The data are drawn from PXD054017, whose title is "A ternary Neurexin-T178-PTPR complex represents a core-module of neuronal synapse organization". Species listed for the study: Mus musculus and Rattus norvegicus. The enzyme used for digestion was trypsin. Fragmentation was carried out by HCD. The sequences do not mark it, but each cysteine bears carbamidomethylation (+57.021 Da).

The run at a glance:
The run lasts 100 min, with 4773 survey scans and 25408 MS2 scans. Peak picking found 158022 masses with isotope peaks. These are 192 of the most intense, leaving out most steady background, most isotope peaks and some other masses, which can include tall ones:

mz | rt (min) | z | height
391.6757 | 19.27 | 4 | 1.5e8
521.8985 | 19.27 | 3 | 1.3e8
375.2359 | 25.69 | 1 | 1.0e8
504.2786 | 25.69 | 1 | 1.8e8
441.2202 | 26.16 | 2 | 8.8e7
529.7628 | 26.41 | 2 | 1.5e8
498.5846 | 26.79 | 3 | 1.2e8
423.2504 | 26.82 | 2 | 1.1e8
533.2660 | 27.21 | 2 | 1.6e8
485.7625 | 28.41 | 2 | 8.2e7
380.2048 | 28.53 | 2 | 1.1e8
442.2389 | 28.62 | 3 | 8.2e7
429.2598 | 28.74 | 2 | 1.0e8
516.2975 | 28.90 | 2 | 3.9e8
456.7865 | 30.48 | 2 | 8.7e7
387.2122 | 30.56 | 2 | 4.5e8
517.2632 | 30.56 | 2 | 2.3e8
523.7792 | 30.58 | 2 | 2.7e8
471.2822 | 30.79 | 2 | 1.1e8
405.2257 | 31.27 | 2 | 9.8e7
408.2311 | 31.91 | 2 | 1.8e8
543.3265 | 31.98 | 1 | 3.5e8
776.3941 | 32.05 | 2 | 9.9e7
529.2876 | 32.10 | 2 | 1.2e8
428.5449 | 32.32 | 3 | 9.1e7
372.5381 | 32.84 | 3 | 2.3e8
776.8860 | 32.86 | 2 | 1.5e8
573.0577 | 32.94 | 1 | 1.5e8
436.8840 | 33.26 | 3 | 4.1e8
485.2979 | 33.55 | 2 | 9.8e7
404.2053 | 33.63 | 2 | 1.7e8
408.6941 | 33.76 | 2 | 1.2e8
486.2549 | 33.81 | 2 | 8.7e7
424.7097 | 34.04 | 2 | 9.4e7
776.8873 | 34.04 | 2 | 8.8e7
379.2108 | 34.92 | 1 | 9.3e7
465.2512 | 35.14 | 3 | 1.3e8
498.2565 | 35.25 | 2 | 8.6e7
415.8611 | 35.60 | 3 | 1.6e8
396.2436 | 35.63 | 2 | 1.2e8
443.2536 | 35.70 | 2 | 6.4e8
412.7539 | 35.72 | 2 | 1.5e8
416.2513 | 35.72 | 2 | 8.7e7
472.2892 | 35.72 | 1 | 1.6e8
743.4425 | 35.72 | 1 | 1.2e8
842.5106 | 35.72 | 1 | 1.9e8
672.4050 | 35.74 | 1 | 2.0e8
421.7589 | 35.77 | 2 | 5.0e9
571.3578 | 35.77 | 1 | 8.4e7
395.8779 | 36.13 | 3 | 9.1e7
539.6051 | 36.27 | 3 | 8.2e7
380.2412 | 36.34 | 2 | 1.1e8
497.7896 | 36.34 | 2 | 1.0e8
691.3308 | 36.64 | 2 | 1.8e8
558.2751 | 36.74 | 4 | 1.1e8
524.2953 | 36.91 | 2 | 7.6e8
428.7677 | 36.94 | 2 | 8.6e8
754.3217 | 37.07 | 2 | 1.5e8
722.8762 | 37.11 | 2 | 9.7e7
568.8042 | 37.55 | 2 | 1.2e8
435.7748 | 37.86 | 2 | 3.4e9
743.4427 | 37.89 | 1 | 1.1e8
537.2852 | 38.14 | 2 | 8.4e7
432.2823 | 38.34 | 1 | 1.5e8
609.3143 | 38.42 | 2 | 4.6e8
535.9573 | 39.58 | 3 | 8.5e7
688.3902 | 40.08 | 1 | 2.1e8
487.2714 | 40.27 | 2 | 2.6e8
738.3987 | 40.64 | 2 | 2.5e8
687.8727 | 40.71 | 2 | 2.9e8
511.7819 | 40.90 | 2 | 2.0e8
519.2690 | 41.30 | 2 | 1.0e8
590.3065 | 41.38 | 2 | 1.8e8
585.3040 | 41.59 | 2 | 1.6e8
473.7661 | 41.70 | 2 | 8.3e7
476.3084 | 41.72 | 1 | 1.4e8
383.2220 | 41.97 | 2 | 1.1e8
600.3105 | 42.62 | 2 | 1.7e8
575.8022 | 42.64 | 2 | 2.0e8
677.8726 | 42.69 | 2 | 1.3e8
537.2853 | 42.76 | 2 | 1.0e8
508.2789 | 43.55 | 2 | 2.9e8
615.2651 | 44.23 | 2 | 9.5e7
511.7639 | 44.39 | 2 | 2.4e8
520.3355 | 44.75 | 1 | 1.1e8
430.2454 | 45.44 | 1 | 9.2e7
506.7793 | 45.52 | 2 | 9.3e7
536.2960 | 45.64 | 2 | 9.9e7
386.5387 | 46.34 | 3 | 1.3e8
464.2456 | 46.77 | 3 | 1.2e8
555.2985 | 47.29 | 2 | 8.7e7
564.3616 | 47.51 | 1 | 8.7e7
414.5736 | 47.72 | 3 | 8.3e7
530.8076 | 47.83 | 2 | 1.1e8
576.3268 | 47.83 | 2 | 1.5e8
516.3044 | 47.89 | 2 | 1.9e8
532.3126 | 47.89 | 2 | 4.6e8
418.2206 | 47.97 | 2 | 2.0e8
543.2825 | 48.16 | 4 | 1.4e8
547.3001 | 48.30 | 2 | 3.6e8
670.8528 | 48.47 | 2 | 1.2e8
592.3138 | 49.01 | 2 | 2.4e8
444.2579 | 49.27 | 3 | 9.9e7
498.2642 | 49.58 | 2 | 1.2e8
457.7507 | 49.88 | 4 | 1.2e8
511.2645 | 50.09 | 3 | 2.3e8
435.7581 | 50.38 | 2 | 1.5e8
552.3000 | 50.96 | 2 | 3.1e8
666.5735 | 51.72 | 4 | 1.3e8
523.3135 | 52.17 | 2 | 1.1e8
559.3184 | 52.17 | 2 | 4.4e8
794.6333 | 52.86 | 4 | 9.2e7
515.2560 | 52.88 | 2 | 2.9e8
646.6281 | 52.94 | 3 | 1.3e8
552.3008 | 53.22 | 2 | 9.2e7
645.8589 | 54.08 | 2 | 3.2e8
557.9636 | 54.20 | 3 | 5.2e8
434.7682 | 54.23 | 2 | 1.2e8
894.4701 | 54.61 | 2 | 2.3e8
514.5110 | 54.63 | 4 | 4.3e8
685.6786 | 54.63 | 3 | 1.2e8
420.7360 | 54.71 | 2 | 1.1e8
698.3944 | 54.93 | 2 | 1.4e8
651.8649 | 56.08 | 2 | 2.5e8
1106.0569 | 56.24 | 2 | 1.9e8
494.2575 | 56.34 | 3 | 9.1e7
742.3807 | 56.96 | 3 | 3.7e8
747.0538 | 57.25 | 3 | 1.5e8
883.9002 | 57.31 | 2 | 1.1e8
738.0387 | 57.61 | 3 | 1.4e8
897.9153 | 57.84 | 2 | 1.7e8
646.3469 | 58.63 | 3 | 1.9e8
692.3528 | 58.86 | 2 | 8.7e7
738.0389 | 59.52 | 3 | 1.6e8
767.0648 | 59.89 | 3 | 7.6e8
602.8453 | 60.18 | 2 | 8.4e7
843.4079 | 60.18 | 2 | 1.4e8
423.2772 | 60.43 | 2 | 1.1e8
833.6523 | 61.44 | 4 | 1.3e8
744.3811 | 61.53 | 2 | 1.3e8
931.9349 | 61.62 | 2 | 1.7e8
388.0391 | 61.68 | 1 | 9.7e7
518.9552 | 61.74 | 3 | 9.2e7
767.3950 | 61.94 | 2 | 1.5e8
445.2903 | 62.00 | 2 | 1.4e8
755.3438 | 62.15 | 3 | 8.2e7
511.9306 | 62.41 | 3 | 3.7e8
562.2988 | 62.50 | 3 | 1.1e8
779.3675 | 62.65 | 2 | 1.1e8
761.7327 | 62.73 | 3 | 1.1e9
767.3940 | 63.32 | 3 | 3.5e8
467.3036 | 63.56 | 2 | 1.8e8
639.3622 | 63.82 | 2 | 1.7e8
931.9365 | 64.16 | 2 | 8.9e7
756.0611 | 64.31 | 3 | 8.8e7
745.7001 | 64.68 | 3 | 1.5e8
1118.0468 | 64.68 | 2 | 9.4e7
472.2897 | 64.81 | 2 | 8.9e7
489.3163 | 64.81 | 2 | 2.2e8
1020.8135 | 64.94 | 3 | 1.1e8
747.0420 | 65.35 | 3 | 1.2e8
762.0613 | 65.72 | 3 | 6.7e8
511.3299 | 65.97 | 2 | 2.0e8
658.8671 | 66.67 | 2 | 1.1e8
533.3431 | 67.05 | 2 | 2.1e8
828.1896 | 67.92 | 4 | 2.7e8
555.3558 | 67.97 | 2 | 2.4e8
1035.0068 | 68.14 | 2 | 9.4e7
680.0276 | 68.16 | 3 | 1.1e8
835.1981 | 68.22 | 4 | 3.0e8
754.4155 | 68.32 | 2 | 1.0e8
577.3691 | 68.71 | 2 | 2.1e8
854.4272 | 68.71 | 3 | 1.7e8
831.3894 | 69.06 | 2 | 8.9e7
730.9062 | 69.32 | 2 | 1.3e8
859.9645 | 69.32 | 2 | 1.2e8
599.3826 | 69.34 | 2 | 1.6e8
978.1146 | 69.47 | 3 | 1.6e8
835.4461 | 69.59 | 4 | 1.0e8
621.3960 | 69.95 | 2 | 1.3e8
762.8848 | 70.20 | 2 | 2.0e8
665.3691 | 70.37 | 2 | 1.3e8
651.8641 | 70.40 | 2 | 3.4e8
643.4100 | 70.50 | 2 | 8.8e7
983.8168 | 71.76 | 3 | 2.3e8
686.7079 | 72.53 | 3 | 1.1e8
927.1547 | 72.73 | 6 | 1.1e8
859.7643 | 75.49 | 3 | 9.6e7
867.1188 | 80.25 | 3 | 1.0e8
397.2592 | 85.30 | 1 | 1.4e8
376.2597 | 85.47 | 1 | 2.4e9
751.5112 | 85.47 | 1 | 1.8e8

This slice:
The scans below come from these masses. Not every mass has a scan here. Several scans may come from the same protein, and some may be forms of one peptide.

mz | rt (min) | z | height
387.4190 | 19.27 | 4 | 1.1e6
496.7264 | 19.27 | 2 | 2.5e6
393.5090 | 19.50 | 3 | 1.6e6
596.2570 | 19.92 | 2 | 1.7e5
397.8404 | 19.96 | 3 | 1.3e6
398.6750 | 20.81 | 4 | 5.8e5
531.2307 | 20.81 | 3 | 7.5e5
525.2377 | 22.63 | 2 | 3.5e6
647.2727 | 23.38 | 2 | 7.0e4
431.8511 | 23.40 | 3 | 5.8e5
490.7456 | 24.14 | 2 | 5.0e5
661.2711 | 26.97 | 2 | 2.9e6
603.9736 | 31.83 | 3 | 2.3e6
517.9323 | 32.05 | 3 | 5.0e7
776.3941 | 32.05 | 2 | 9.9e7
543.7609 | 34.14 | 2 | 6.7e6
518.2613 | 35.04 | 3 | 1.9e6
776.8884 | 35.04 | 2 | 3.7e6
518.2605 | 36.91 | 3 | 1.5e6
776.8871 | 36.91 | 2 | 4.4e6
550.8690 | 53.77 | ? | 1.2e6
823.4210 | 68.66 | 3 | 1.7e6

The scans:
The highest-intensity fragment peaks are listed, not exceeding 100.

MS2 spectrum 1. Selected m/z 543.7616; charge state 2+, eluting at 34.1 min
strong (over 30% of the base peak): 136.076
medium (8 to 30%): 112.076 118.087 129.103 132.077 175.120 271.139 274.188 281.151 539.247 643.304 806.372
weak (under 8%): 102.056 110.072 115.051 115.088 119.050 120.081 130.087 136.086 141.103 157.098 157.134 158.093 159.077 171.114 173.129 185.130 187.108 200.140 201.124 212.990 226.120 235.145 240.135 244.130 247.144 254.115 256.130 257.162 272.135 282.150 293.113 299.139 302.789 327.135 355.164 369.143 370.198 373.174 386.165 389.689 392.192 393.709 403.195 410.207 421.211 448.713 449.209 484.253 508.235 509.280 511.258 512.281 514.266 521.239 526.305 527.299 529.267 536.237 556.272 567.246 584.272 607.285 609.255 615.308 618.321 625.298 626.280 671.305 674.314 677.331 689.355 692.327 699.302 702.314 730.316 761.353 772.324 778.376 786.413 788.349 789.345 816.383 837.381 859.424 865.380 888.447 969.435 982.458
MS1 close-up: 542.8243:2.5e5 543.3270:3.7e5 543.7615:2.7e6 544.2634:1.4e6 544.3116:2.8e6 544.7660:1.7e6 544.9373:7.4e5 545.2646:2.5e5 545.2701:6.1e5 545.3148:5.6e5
Best hit: [+27.9949]-NKDKEYYV [0.80] or NK[+27.9949]DKEYYV [0.05]
Protein: Neurexin-1 (Nrxn1, Q63372, Rattus norvegicus) (or a close relative)
Annotated peaks (first sequence): 102.056 -> imm E, 115.051 -> a1, 118.087 -> y1, 136.076 -> imm Y, 244.130 -> int. KD, 254.115 -> b2-17, 271.139 -> b2, 281.151 -> y2, 293.113 -> int. EY, 299.139 -> int. YY-28, 327.135 -> int. YY, 355.164 -> int. DKE-18, 369.143 -> b3-17, 373.174 -> int. DKE, 386.165 -> b3, 421.211 -> int. KEY, 514.266 -> b4, 536.237 -> int. DKEY, 584.272 -> int. KEYY, 615.308 -> a5, 625.298 -> b5-18, 626.280 -> b5-17, 643.304 -> b5, 778.376 -> a6, 789.345 -> b6-17, 806.372 -> b6, 816.383 -> y6, 969.435 -> b7

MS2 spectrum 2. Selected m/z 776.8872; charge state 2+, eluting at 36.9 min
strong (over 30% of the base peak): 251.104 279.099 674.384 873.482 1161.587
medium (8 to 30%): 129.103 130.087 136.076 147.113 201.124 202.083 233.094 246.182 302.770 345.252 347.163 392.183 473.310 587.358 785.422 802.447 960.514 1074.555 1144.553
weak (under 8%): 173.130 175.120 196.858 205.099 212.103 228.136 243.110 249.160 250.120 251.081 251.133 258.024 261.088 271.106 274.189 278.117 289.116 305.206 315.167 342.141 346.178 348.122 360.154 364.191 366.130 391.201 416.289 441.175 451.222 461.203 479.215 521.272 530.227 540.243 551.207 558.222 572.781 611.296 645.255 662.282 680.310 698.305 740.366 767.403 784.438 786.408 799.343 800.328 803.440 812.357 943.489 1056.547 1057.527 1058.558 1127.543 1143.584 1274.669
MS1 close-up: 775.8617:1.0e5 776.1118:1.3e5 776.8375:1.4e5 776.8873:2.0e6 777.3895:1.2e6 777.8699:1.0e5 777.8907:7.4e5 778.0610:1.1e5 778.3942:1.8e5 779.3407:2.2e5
Best hit: N[+0.9840]YISNSAQSNGAVVK [0.98]
Protein: Neurexin-1 (Nrxn1, Q63372, Rattus norvegicus) (or a close relative)
Annotated peaks: 129.103 -> y1-18, 130.087 -> y1-17, 136.076 -> imm Y, 147.113 -> y1, 173.130 -> int. IS-28, 201.124 -> int. IS, 202.083 -> int. SN, 228.136 -> int. GAV, 243.110 -> int. NGA, 246.182 -> y2, 251.104 -> a2, 261.088 -> b2-18, 271.106 -> int. SNS-18, 279.099 -> b2, 289.116 -> int. SNS, 315.167 -> int. ISN, 345.252 -> y3, 360.154 -> int. SNSA, 364.191 -> a3, 392.183 -> b3, 416.289 -> y4, 451.222 -> a4, 461.203 -> b4-18, 473.310 -> y5, 479.215 -> b4, 572.781 -> y12-17^2, 587.358 -> y6, 662.282 -> b6-18, 674.384 -> y7, 784.438 -> y8-18, 785.422 -> y8-17, 802.447 -> y8, 873.482 -> y9, 943.489 -> y10-17, 960.514 -> y10, 1056.547 -> y11-18, 1057.527 -> y11-17, 1074.555 -> y11, 1143.584 -> y12-18, 1144.553 -> y12-17, 1161.587 -> y12, 1274.669 -> y13

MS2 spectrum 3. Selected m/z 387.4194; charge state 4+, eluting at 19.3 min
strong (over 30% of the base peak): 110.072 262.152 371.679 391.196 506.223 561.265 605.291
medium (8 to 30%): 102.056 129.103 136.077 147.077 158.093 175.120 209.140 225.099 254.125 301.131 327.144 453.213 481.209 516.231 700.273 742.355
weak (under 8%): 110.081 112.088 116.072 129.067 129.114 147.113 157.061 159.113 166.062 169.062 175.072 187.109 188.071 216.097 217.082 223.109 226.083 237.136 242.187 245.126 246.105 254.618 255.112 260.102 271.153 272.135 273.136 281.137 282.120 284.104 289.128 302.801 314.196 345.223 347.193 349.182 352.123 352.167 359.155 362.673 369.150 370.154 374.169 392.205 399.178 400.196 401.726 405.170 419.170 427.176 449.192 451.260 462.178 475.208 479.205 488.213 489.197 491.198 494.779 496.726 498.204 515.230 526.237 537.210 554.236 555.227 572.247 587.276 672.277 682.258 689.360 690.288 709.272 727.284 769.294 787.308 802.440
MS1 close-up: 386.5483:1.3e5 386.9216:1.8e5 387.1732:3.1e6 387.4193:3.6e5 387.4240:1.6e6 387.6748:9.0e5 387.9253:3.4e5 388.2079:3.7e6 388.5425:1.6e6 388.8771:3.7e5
Best hit: none found

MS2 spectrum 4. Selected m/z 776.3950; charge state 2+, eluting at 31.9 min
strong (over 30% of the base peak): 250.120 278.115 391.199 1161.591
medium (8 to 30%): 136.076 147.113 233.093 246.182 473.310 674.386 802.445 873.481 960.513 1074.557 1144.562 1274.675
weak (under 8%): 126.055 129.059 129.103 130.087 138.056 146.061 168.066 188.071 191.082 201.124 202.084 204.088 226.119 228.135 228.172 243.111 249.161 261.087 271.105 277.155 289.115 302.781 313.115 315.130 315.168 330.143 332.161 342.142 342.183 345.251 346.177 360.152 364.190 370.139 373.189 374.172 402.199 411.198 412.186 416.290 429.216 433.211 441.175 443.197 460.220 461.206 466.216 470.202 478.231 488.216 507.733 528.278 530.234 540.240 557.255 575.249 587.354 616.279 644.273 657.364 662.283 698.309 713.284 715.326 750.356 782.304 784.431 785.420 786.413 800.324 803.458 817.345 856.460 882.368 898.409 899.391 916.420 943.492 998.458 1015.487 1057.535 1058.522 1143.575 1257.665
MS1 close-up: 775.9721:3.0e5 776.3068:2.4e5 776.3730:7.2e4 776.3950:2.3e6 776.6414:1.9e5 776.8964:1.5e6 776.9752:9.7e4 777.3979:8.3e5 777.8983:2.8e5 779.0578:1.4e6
Against scan 2, the neutral mass is about 0.98 Da lighter. Recurring here: that scan's y6, y7, y8, y9, y10, y11, y12 and y13. Moved by the same mass: that scan's b2 to 278.115, b3 to 391.199, b4 to 478.231.
Best hit: NYISNSAQSNGAVVK [0.99]
Protein: Neurexin-1 (Nrxn1, Q63372, Rattus norvegicus) (or a close relative)
Annotated peaks: 129.103 -> y1-18, 130.087 -> y1-17, 136.076 -> imm Y, 147.113 -> y1, 201.124 -> int. IS, 202.084 -> int. SN, 228.135 -> int. GAV, 228.172 -> y2-18, 243.111 -> int. NGA, 246.182 -> y2, 249.161 -> int. YI-28, 250.120 -> a2, 261.087 -> b2-17, 271.105 -> int. SNS-18, 277.155 -> int. YI, 278.115 -> b2, 289.115 -> int. SNS, 315.168 -> int. ISN, 330.143 -> int. QSN, 345.251 -> y3, 346.177 -> int. YIS-18, 360.152 -> int. SNSA, 364.190 -> int. YIS, 373.189 -> b3-18, 374.172 -> b3-17, 391.199 -> b3, 402.199 -> int. ISNS, 416.290 -> y4, 460.220 -> b4-18, 461.206 -> b4-17, 473.310 -> y5, 478.231 -> b4, 575.249 -> b5-17, 587.354 -> y6, 657.364 -> y7-17, 662.283 -> b6-17, 674.386 -> y7, 784.431 -> y8-18, 785.420 -> y8-17, 802.445 -> y8, 856.460 -> y9-17, 873.481 -> y9, 943.492 -> y10-17, 960.513 -> y10, 1057.535 -> y11-17, 1074.557 -> y11, 1143.575 -> y12-18, 1144.562 -> y12-17, 1161.591 -> y12, 1274.675 -> y13

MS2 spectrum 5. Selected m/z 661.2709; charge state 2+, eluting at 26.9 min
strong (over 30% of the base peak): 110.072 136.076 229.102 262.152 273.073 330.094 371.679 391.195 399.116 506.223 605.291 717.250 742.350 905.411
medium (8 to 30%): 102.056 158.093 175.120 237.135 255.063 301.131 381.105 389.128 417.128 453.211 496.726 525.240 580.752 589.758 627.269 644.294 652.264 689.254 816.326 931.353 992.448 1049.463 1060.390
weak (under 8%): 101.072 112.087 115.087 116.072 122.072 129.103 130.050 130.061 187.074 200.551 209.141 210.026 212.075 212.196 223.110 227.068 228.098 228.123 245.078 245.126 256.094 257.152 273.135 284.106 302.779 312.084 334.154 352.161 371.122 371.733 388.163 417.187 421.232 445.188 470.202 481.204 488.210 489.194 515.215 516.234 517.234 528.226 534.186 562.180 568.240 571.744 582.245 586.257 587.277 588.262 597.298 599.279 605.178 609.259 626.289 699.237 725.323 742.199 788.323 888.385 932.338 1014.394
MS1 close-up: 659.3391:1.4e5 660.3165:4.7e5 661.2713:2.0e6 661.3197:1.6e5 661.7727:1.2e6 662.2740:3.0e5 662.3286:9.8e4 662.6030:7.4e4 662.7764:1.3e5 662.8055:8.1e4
Best hit: [+27.9949]-DEGSYHVDESR [0.90]
Protein: Neurexin-1 (Nrxn1, Q63372, Rattus norvegicus)
Annotated peaks: 102.056 -> imm E, 110.072 -> imm H, 112.087 -> imm R-17, 136.076 -> imm Y, 158.093 -> y1-17, 175.120 -> y1, 187.074 -> int. EG, 209.141 -> int. HV-28, 237.135 -> int. HV, 245.078 -> a2, 245.126 -> y2-17, 255.063 -> b2-18, 262.152 -> y2, 273.073 -> b2, 273.135 -> int. YH-28, 301.131 -> int. YH, 312.084 -> b3-18, 330.094 -> b3, 352.161 -> int. HVD, 371.679 -> y6^2, 388.163 -> int. SYH, 391.195 -> y3, 399.116 -> b4-18, 417.128 -> b4, 445.188 -> int. GSYH, 453.211 -> y7^2, 481.204 -> int. HVDE, 488.210 -> y4-18, 489.194 -> y4-17, 496.726 -> y8^2, 506.223 -> y4, 516.234 -> y9-18^2, 525.240 -> y9^2, 562.180 -> b5-18, 580.752 -> y10-18^2, 587.277 -> y5-18, 588.262 -> y5-17, 589.758 -> y10^2, 605.291 -> y5, 652.264 -> prec-18^2, 689.254 -> a6, 699.237 -> b6-18, 717.250 -> b6, 725.323 -> y6-17, 742.350 -> y6, 788.323 -> a7, 816.326 -> b7, 888.385 -> y7-17, 905.411 -> y7, 931.353 -> b8, 992.448 -> y8, 1049.463 -> y9, 1060.390 -> b9

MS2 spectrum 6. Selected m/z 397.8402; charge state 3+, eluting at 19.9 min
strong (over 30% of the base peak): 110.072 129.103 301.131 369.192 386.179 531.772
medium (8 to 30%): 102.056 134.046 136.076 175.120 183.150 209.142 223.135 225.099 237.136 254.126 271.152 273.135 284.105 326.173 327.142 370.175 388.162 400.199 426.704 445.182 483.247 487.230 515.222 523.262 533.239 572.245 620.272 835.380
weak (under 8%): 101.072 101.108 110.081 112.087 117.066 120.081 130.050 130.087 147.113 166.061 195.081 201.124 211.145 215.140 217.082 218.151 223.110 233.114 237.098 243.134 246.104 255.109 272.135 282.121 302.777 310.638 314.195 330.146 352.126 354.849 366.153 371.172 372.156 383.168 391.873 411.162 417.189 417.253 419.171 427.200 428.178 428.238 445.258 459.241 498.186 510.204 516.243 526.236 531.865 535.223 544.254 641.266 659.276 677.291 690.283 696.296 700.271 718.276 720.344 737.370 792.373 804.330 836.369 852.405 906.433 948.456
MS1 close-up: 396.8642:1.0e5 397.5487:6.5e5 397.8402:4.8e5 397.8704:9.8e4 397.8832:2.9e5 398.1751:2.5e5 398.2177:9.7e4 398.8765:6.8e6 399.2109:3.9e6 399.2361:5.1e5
Best hit: NRDEGSYHVD [0.99]
Protein: Neurexin-1 (Nrxn1, Q63372, Rattus norvegicus)
Annotated peaks: 102.056 -> imm E, 110.072 -> imm H, 112.087 -> imm R-17, 134.046 -> y1, 136.076 -> imm Y, 233.114 -> y2, 254.126 -> b2-17, 271.152 -> b2, 310.638 -> y5^2, 330.146 -> b6^2, 370.175 -> y3, 386.179 -> b3, 388.162 -> int. SYH, 400.199 -> int. YHV, 445.182 -> int. GSYH, 487.230 -> a4, 515.222 -> b4, 533.239 -> y4, 572.245 -> b5, 620.272 -> y5, 641.266 -> b6-18, 659.276 -> b6, 677.291 -> y6, 804.330 -> b7-18

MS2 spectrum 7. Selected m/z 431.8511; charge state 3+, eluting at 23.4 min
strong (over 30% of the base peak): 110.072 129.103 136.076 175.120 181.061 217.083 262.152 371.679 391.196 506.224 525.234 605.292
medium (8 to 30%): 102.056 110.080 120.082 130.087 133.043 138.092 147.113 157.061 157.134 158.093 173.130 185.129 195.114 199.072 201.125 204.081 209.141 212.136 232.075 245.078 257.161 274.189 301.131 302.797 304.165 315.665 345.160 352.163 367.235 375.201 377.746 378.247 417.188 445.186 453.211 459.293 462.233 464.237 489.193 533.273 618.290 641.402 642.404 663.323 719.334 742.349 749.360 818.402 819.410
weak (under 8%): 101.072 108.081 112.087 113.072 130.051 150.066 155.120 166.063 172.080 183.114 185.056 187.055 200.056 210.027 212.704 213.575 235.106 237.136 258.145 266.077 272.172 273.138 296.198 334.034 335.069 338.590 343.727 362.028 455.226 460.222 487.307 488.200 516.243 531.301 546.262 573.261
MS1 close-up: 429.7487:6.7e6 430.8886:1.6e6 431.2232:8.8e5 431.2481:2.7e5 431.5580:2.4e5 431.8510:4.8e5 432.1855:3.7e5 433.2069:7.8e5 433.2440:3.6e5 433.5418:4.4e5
Against scan 5, this peptide measures about 28.00 Da lighter. Shared peaks include scan 5's y2, y3, y4, y5, y6, y6^2, y7^2 and y9^2. Shifted by that mass: scan 5's b2 to 245.078.
Best hit: DEGSYHVDESR [0.99]
Protein: Neurexin-1 (Nrxn1, Q63372, Rattus norvegicus)
Annotated peaks: 102.056 -> imm E, 110.072 -> imm H, 112.087 -> imm R-17, 136.076 -> imm Y, 158.093 -> y1-17, 175.120 -> y1, 209.141 -> int. HV-28, 217.083 -> a2, 237.136 -> int. HV, 245.078 -> b2, 262.152 -> y2, 273.138 -> int. YH-28, 301.131 -> int. YH, 352.163 -> int. HVD, 371.679 -> y6^2, 391.196 -> y3, 445.186 -> int. GSYH, 453.211 -> y7^2, 489.193 -> y4-17, 506.224 -> y4, 525.234 -> y9^2, 605.292 -> y5, 742.349 -> y6
Probably co-isolated: CAIKVEQSAER/3 at m/z 430.89, with 232.075 -> b2, 304.165 -> y2, 345.160 -> b3, 375.201 -> y3, 462.233 -> y4, 719.334 -> y6, 818.402 -> y7

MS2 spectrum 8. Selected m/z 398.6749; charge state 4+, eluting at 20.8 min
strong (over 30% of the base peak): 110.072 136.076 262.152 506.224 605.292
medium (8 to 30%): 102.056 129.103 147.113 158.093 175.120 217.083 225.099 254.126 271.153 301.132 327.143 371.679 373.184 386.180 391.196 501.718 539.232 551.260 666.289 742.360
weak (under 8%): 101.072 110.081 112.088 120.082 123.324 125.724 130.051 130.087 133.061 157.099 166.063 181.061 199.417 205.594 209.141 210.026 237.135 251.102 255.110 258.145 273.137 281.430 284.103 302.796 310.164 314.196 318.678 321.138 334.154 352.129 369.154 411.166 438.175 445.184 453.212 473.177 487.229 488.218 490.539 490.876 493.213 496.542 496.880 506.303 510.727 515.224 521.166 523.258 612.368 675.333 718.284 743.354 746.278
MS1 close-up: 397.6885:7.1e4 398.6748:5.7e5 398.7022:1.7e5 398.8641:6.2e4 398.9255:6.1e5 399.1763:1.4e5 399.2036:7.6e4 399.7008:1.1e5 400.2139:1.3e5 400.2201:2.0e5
Against scan 5, the neutral mass is about 270.14 Da heavier. Shared peaks include scan 5's y1, y2, y3, y4, y5, y6^2 and y7^2.
Best hit: NRDEGS[+27.9949]YHVDESR [0.90]
Protein: Neurexin-1 (Nrxn1, Q63372, Rattus norvegicus)
Annotated peaks: 102.056 -> imm E, 110.072 -> imm H, 112.088 -> imm R-17, 136.076 -> imm Y, 158.093 -> y1-17, 175.120 -> y1, 209.141 -> int. HV-28, 217.083 -> int. ES, 237.135 -> int. HV, 254.126 -> b2-17, 262.152 -> y2, 271.153 -> b2, 273.137 -> int. YH-28, 301.132 -> int. YH, 369.154 -> b3-17, 371.679 -> y6^2, 373.184 -> y3-18, 386.180 -> b3, 391.196 -> y3, 453.212 -> y7^2, 473.177 -> int. GS[+27.9949]YH, 487.229 -> a4, 488.218 -> y4-18, 493.213 -> y12^3, 501.718 -> y8-18^2, 506.224 -> y4, 510.727 -> y8^2, 515.224 -> b4, 539.232 -> y9^2, 605.292 -> y5

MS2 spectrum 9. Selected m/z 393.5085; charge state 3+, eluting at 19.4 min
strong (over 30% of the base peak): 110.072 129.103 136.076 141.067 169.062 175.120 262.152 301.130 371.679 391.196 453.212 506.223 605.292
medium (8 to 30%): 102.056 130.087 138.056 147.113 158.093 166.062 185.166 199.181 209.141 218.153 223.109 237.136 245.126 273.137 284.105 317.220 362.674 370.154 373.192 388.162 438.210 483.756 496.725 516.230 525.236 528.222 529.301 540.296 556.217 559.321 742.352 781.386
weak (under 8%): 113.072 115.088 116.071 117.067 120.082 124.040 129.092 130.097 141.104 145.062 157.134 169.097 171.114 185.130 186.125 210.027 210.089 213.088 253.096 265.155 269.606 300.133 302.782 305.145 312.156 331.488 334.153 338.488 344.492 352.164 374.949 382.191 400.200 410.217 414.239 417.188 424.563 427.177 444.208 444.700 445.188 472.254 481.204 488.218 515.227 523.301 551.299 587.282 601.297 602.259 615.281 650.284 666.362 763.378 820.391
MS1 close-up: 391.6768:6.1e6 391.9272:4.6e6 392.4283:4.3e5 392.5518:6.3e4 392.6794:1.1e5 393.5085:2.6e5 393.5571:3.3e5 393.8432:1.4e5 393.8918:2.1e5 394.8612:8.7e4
Against scan 7, this peptide measures about 115.03 Da lighter. Shared peaks include scan 7's y2, y3, y4, y5, y6, y6^2, y7^2 and y9^2.
Best hit: EGSYHVDESR [0.99]
Protein: Neurexin-1 (Nrxn1, Q63372, Rattus norvegicus)
Annotated peaks: 102.056 -> a1, 110.072 -> imm H, 117.067 -> int. GS-28, 136.076 -> imm Y, 145.062 -> int. GS, 158.093 -> y1-17, 169.062 -> b2-18, 175.120 -> y1, 209.141 -> int. HV-28, 237.136 -> int. HV, 245.126 -> y2-17, 262.152 -> y2, 273.137 -> int. YH-28, 301.130 -> int. YH, 331.488 -> y8^3, 352.164 -> int. HVD, 362.674 -> y6-18^2, 370.154 -> int. SYH-18, 371.679 -> y6^2, 388.162 -> int. SYH, 391.196 -> y3, 400.200 -> int. YHV, 444.208 -> y7-18^2, 444.700 -> y7-17^2, 445.188 -> int. GSYH, 453.212 -> y7^2, 481.204 -> int. HVDE, 496.725 -> y8^2, 506.223 -> y4, 515.227 -> int. YHVD, 516.230 -> y9-18^2, 525.236 -> y9^2, 556.217 -> b5-18, 587.282 -> y5-18, 605.292 -> y5, 742.352 -> y6

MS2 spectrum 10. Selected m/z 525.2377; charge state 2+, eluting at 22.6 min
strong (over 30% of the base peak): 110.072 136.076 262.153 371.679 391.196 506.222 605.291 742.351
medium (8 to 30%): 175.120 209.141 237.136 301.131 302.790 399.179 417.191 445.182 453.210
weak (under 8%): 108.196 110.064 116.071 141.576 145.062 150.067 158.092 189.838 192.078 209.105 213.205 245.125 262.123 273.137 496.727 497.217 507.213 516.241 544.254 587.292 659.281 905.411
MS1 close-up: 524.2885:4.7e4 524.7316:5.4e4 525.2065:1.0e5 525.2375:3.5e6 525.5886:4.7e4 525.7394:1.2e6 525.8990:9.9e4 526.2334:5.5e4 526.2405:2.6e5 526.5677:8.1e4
Relative to scan 9, the neutral mass is about 129.04 Da lighter. Recurring here: that scan's y2, y3, y4, y5, y6, y6^2, y7^2 and y8^2.
Best hit: GSYHVDESR [0.99]
Protein: Neurexin-1 (Nrxn1, Q63372, Rattus norvegicus)
Annotated peaks: 110.072 -> imm H, 136.076 -> imm Y, 145.062 -> b2, 158.092 -> y1-17, 175.120 -> y1, 209.141 -> int. HV-28, 237.136 -> int. HV, 245.125 -> y2-17, 262.153 -> y2, 273.137 -> int. YH-28, 301.131 -> int. YH, 371.679 -> y6^2, 391.196 -> y3, 417.191 -> a4, 445.182 -> b4, 453.210 -> y7^2, 496.727 -> y8^2, 506.222 -> y4, 544.254 -> b5, 605.291 -> y5, 659.281 -> b6, 742.351 -> y6, 905.411 -> y7

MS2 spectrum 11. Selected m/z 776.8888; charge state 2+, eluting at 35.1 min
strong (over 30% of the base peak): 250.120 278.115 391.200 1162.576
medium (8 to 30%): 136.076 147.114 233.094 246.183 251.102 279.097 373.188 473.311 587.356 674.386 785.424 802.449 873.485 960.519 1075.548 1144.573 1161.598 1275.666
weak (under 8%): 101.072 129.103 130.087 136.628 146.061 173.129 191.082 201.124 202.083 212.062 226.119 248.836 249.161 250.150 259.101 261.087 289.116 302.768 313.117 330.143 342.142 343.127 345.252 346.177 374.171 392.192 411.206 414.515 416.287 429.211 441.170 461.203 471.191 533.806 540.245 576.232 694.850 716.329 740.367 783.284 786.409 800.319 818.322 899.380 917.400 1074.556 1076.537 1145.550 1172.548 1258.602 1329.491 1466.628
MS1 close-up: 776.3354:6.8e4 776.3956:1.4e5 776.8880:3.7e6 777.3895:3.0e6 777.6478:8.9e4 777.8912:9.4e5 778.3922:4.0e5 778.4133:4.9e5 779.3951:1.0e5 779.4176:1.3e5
The same precursor as scan 2, but 2 min earlier. A modification may sit on another residue here, which would move the fragments between the two sites. Shared peaks include that scan's y3, y4, y5, y6, y7, y8, y9 and y10.
Best hit: NYISN[+0.9840]SAQSNGAVVK [0.95]
Protein: Neurexin-1 (Nrxn1, Q63372, Rattus norvegicus) (or a close relative)
Annotated peaks: 101.072 -> imm Q, 129.103 -> y1-18, 130.087 -> y1-17, 136.076 -> imm Y, 147.114 -> y1, 173.129 -> int. IS-28, 201.124 -> int. IS, 202.083 -> int. SN, 246.183 -> y2, 250.120 -> a2, 261.087 -> b2-17, 278.115 -> b2, 330.143 -> int. QSN, 345.252 -> y3, 373.188 -> b3-18, 374.171 -> b3-17, 391.200 -> b3, 416.287 -> y4, 461.203 -> b4-17, 473.311 -> y5, 576.232 -> b5-17, 587.356 -> y6, 674.386 -> y7, 785.424 -> y8-17, 802.449 -> y8, 873.485 -> y9, 960.519 -> y10, 1075.548 -> y11, 1144.573 -> y12-18, 1145.550 -> y12-17, 1162.576 -> y12, 1275.666 -> y13

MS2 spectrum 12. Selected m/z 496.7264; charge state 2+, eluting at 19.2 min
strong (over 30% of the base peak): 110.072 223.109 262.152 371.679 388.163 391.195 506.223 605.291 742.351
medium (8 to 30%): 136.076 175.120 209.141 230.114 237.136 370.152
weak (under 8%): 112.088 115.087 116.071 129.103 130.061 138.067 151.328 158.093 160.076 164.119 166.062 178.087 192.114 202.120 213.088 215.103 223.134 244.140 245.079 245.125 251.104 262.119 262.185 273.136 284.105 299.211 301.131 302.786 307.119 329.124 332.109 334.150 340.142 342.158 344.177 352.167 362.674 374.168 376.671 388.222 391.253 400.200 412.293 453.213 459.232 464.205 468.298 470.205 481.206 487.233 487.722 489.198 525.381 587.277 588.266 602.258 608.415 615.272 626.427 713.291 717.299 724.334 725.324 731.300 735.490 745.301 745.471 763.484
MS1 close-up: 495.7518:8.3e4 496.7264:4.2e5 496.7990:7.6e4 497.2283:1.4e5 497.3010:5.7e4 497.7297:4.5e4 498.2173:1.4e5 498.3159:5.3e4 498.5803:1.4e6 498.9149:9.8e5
Relative to scan 10, this peptide measures about 57.02 Da lighter. Shared peaks include that scan's y1, y2, y3, y4, y5, y6, y6^2 and y7^2. Moved by the same mass: scan 10's b4 to 388.163 (b3 here), b5 to 487.233 (b4 here), b6 to 602.258 (b5 here).
Best hit: SYHVDESR [0.99]
Protein: Neurexin-1 (Nrxn1, Q63372, Rattus norvegicus)
Annotated peaks: 110.072 -> imm H, 112.088 -> imm R-17, 136.076 -> imm Y, 158.093 -> y1-17, 175.120 -> y1, 209.141 -> int. HV-28, 215.103 -> int. VD, 223.109 -> a2, 237.136 -> int. HV, 244.140 -> y2-18, 245.079 -> int. DE, 245.125 -> y2-17, 251.104 -> b2, 262.152 -> y2, 273.136 -> int. YH-28, 301.131 -> int. YH, 332.109 -> int. DES, 362.674 -> y6-18^2, 370.152 -> b3-18, 371.679 -> y6^2, 374.168 -> y3-17, 388.163 -> b3, 391.195 -> y3, 400.200 -> int. YHV, 453.213 -> y7^2, 481.206 -> int. HVDE, 487.233 -> b4, 487.722 -> prec-18^2, 489.198 -> y4-17, 506.223 -> y4, 587.277 -> y5-18, 588.266 -> y5-17, 602.258 -> b5, 605.291 -> y5, 713.291 -> b6-18, 724.334 -> y6-18, 725.324 -> y6-17, 731.300 -> b6, 742.351 -> y6

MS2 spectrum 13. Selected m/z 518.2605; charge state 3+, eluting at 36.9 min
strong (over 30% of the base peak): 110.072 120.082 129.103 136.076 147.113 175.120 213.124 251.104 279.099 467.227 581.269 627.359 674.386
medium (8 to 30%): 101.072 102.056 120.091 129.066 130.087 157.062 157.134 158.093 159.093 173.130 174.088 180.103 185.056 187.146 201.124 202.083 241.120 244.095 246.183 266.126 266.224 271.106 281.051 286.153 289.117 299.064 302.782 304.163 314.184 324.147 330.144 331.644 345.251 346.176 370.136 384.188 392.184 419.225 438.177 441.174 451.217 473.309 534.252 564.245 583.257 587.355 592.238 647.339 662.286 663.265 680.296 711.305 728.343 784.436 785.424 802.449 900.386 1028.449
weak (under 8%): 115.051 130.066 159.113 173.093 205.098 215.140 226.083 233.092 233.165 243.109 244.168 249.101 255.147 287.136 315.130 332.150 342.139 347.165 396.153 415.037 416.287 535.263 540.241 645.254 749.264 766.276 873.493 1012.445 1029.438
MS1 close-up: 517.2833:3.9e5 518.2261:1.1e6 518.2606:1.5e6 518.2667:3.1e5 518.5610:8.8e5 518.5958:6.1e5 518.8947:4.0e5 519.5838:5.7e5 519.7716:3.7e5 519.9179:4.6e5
Same neutral mass as scan 2, in a different charge state and at about the same time. Shared peaks include scan 2's y1, y2, y3, y4, y5, y6, y7 and y8.
Best hit: N[+0.9840]YISNSAQSNGAVVK [0.95]
Protein: Neurexin-1 (Nrxn1, Q63372, Rattus norvegicus) (or a close relative)
Annotated peaks: 101.072 -> imm Q, 129.103 -> y1-18, 130.087 -> y1-17, 136.076 -> imm Y, 147.113 -> y1, 173.130 -> y3^2, 243.109 -> int. NGA, 246.183 -> y2, 251.104 -> a2, 271.106 -> int. SNS-18, 279.099 -> b2, 287.136 -> int. SAQ, 289.117 -> int. SNS, 330.144 -> int. QSN, 345.251 -> y3, 392.184 -> b3, 416.287 -> y4, 473.309 -> y5, 587.355 -> y6, 662.286 -> b6-18, 663.265 -> b6-17, 674.386 -> y7, 680.296 -> b6, 784.436 -> y8-18, 785.424 -> y8-17, 802.449 -> y8

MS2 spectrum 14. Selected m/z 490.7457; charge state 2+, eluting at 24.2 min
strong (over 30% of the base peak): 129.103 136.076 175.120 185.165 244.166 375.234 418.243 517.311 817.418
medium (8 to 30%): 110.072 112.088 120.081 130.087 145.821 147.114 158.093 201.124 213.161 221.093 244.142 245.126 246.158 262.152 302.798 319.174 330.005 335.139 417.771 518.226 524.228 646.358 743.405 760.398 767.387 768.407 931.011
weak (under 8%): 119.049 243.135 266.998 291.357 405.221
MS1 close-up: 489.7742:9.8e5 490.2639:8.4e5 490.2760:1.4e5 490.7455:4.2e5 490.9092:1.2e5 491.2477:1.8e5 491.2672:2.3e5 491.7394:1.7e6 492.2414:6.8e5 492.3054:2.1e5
Best hit: YGNEVVGSR [0.99]
Protein: Testican-3 (Spock3, Q8BKV0, Mus musculus)
Annotated peaks: 112.088 -> imm R-17, 136.076 -> imm Y, 158.093 -> y1-17, 175.120 -> y1, 221.093 -> b2, 244.142 -> y2-18, 245.126 -> y2-17, 262.152 -> y2, 319.174 -> y3, 335.139 -> b3, 418.243 -> y4, 517.311 -> y5, 646.358 -> y6, 760.398 -> y7, 817.418 -> y8

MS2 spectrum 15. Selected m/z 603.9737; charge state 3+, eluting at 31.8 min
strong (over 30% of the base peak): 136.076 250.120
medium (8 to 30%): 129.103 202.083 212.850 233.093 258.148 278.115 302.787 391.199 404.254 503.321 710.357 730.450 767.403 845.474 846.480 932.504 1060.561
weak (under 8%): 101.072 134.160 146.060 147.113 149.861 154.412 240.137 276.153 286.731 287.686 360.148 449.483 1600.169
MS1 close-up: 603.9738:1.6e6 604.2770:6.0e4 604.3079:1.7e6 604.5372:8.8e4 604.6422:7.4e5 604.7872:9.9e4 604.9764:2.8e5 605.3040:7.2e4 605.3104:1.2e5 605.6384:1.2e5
Against scan 11, this peptide measures about 257.14 Da heavier. Shared peaks include that scan's b2, b3 and y1. Moved by the same mass: scan 11's y2 to 503.321 (y4 here), y5 to 730.450 (y7 here).
Best hit: NYISNSAQSN[+0.9840]GAVVKEK [0.99]
Protein: Neurexin-1 (Nrxn1, Q63372, Rattus norvegicus) (or a close relative)
Annotated peaks: 101.072 -> imm Q, 129.103 -> y1-18, 136.076 -> imm Y, 147.113 -> y1, 202.083 -> int. SN, 250.120 -> a2, 258.148 -> y2-18, 276.153 -> y2, 278.115 -> b2, 391.199 -> b3, 404.254 -> y3, 503.321 -> y4, 710.357 -> y14^2, 730.450 -> y7, 845.474 -> y8, 932.504 -> y9, 1060.561 -> y10

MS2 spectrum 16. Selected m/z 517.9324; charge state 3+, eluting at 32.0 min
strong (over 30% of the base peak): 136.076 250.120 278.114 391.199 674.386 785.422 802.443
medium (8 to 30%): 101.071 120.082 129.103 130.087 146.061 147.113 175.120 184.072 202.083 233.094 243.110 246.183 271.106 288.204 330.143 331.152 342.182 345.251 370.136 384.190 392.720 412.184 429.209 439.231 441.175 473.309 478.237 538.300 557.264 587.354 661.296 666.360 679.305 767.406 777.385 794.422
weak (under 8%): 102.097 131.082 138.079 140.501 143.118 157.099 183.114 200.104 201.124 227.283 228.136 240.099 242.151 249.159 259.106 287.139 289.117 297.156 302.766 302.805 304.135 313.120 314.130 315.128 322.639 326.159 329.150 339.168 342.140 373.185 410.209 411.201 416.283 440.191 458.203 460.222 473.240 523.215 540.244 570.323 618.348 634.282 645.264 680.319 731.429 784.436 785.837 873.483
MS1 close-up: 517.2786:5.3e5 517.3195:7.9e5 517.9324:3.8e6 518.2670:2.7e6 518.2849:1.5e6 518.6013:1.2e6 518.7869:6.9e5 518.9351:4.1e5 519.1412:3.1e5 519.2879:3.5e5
The same neutral mass as scan 4, at another charge and at about the same time. Recurring here: scan 4's y1, y2, y3, y5, y6, y7, y8 and y9.
Best hit: NYISNSAQSNGAVVK [0.99]
Protein: Neurexin-1 (Nrxn1, Q63372, Rattus norvegicus) (or a close relative)
Annotated peaks: 101.071 -> imm Q, 129.103 -> y1-18, 130.087 -> y1-17, 136.076 -> imm Y, 147.113 -> y1, 183.114 -> int. IS-18, 184.072 -> int. SN-18, 200.104 -> int. AQ, 201.124 -> int. IS, 202.083 -> int. SN, 228.136 -> int. GAV, 243.110 -> int. NGA, 246.183 -> y2, 250.120 -> a2, 259.106 -> int. SNG, 271.106 -> int. SNS-18, 278.114 -> b2, 289.117 -> int. SNS, 330.143 -> int. QSN, 345.251 -> y3, 373.185 -> b3-18, 391.199 -> b3, 392.720 -> y8-18^2, 460.222 -> b4-18, 473.309 -> y5, 478.237 -> b4, 570.323 -> y6-17, 587.354 -> y6, 661.296 -> b6-18, 674.386 -> y7, 679.305 -> b6, 784.436 -> y8-18, 785.422 -> y8-17, 802.443 -> y8, 873.483 -> y9
Probably co-isolated: AGIQQVYTR/2 at m/z 518.28, with 175.120 -> y1, 242.151 -> b3, 439.231 -> y3, 538.300 -> y4, 666.360 -> y5, 794.422 -> y6

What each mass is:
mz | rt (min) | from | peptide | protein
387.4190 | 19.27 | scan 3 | unassigned | -
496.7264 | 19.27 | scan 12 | SYHVDESR | Nrxn1
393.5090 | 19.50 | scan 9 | EGSYHVDESR | Nrxn1
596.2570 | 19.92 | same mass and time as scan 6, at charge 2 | NRDEGSYHVD | Nrxn1
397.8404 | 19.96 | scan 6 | NRDEGSYHVD | Nrxn1
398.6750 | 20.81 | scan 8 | NRDEGS[+27.9949]YHVDESR | Nrxn1
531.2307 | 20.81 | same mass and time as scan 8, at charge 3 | NRDEGS[+27.9949]YHVDESR | Nrxn1
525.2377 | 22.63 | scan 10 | GSYHVDESR | Nrxn1
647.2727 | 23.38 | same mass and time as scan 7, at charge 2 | DEGSYHVDESR | Nrxn1
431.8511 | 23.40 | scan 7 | DEGSYHVDESR | Nrxn1
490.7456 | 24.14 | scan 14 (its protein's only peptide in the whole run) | YGNEVVGSR | Spock3 (rests on one peptide)
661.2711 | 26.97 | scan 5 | [+27.9949]-DEGSYHVDESR | Nrxn1
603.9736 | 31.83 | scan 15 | NYISNSAQSN[+0.9840]GAVVKEK | Nrxn1 (or a close relative)
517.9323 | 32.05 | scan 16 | NYISNSAQSNGAVVK | Nrxn1 (or a close relative)
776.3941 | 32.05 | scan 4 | NYISNSAQSNGAVVK | Nrxn1 (or a close relative)
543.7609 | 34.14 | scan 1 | [+27.9949]-NKDKEYYV (site uncertain) | Nrxn1 (or a close relative)
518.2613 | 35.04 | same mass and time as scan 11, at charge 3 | NYISN[+0.9840]SAQSNGAVVK | Nrxn1 (or a close relative)
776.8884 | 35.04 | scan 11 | NYISN[+0.9840]SAQSNGAVVK | Nrxn1 (or a close relative)
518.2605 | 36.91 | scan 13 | N[+0.9840]YISNSAQSNGAVVK | Nrxn1 (or a close relative)
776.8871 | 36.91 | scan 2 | N[+0.9840]YISNSAQSNGAVVK | Nrxn1 (or a close relative)
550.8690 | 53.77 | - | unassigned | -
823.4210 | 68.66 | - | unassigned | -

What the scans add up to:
- Scans 1, 2, 4, 5, 6, 7, 8, 9, 10, 11, 12, 13, 15 and 16: 9 peptides of Neurexin-1 (Nrxn1, Q63372, Rattus norvegicus). These scans cover residues 1480-1509 and 1523-1530 of its 1530 residues. 3 of the peptides could also come from a close relative.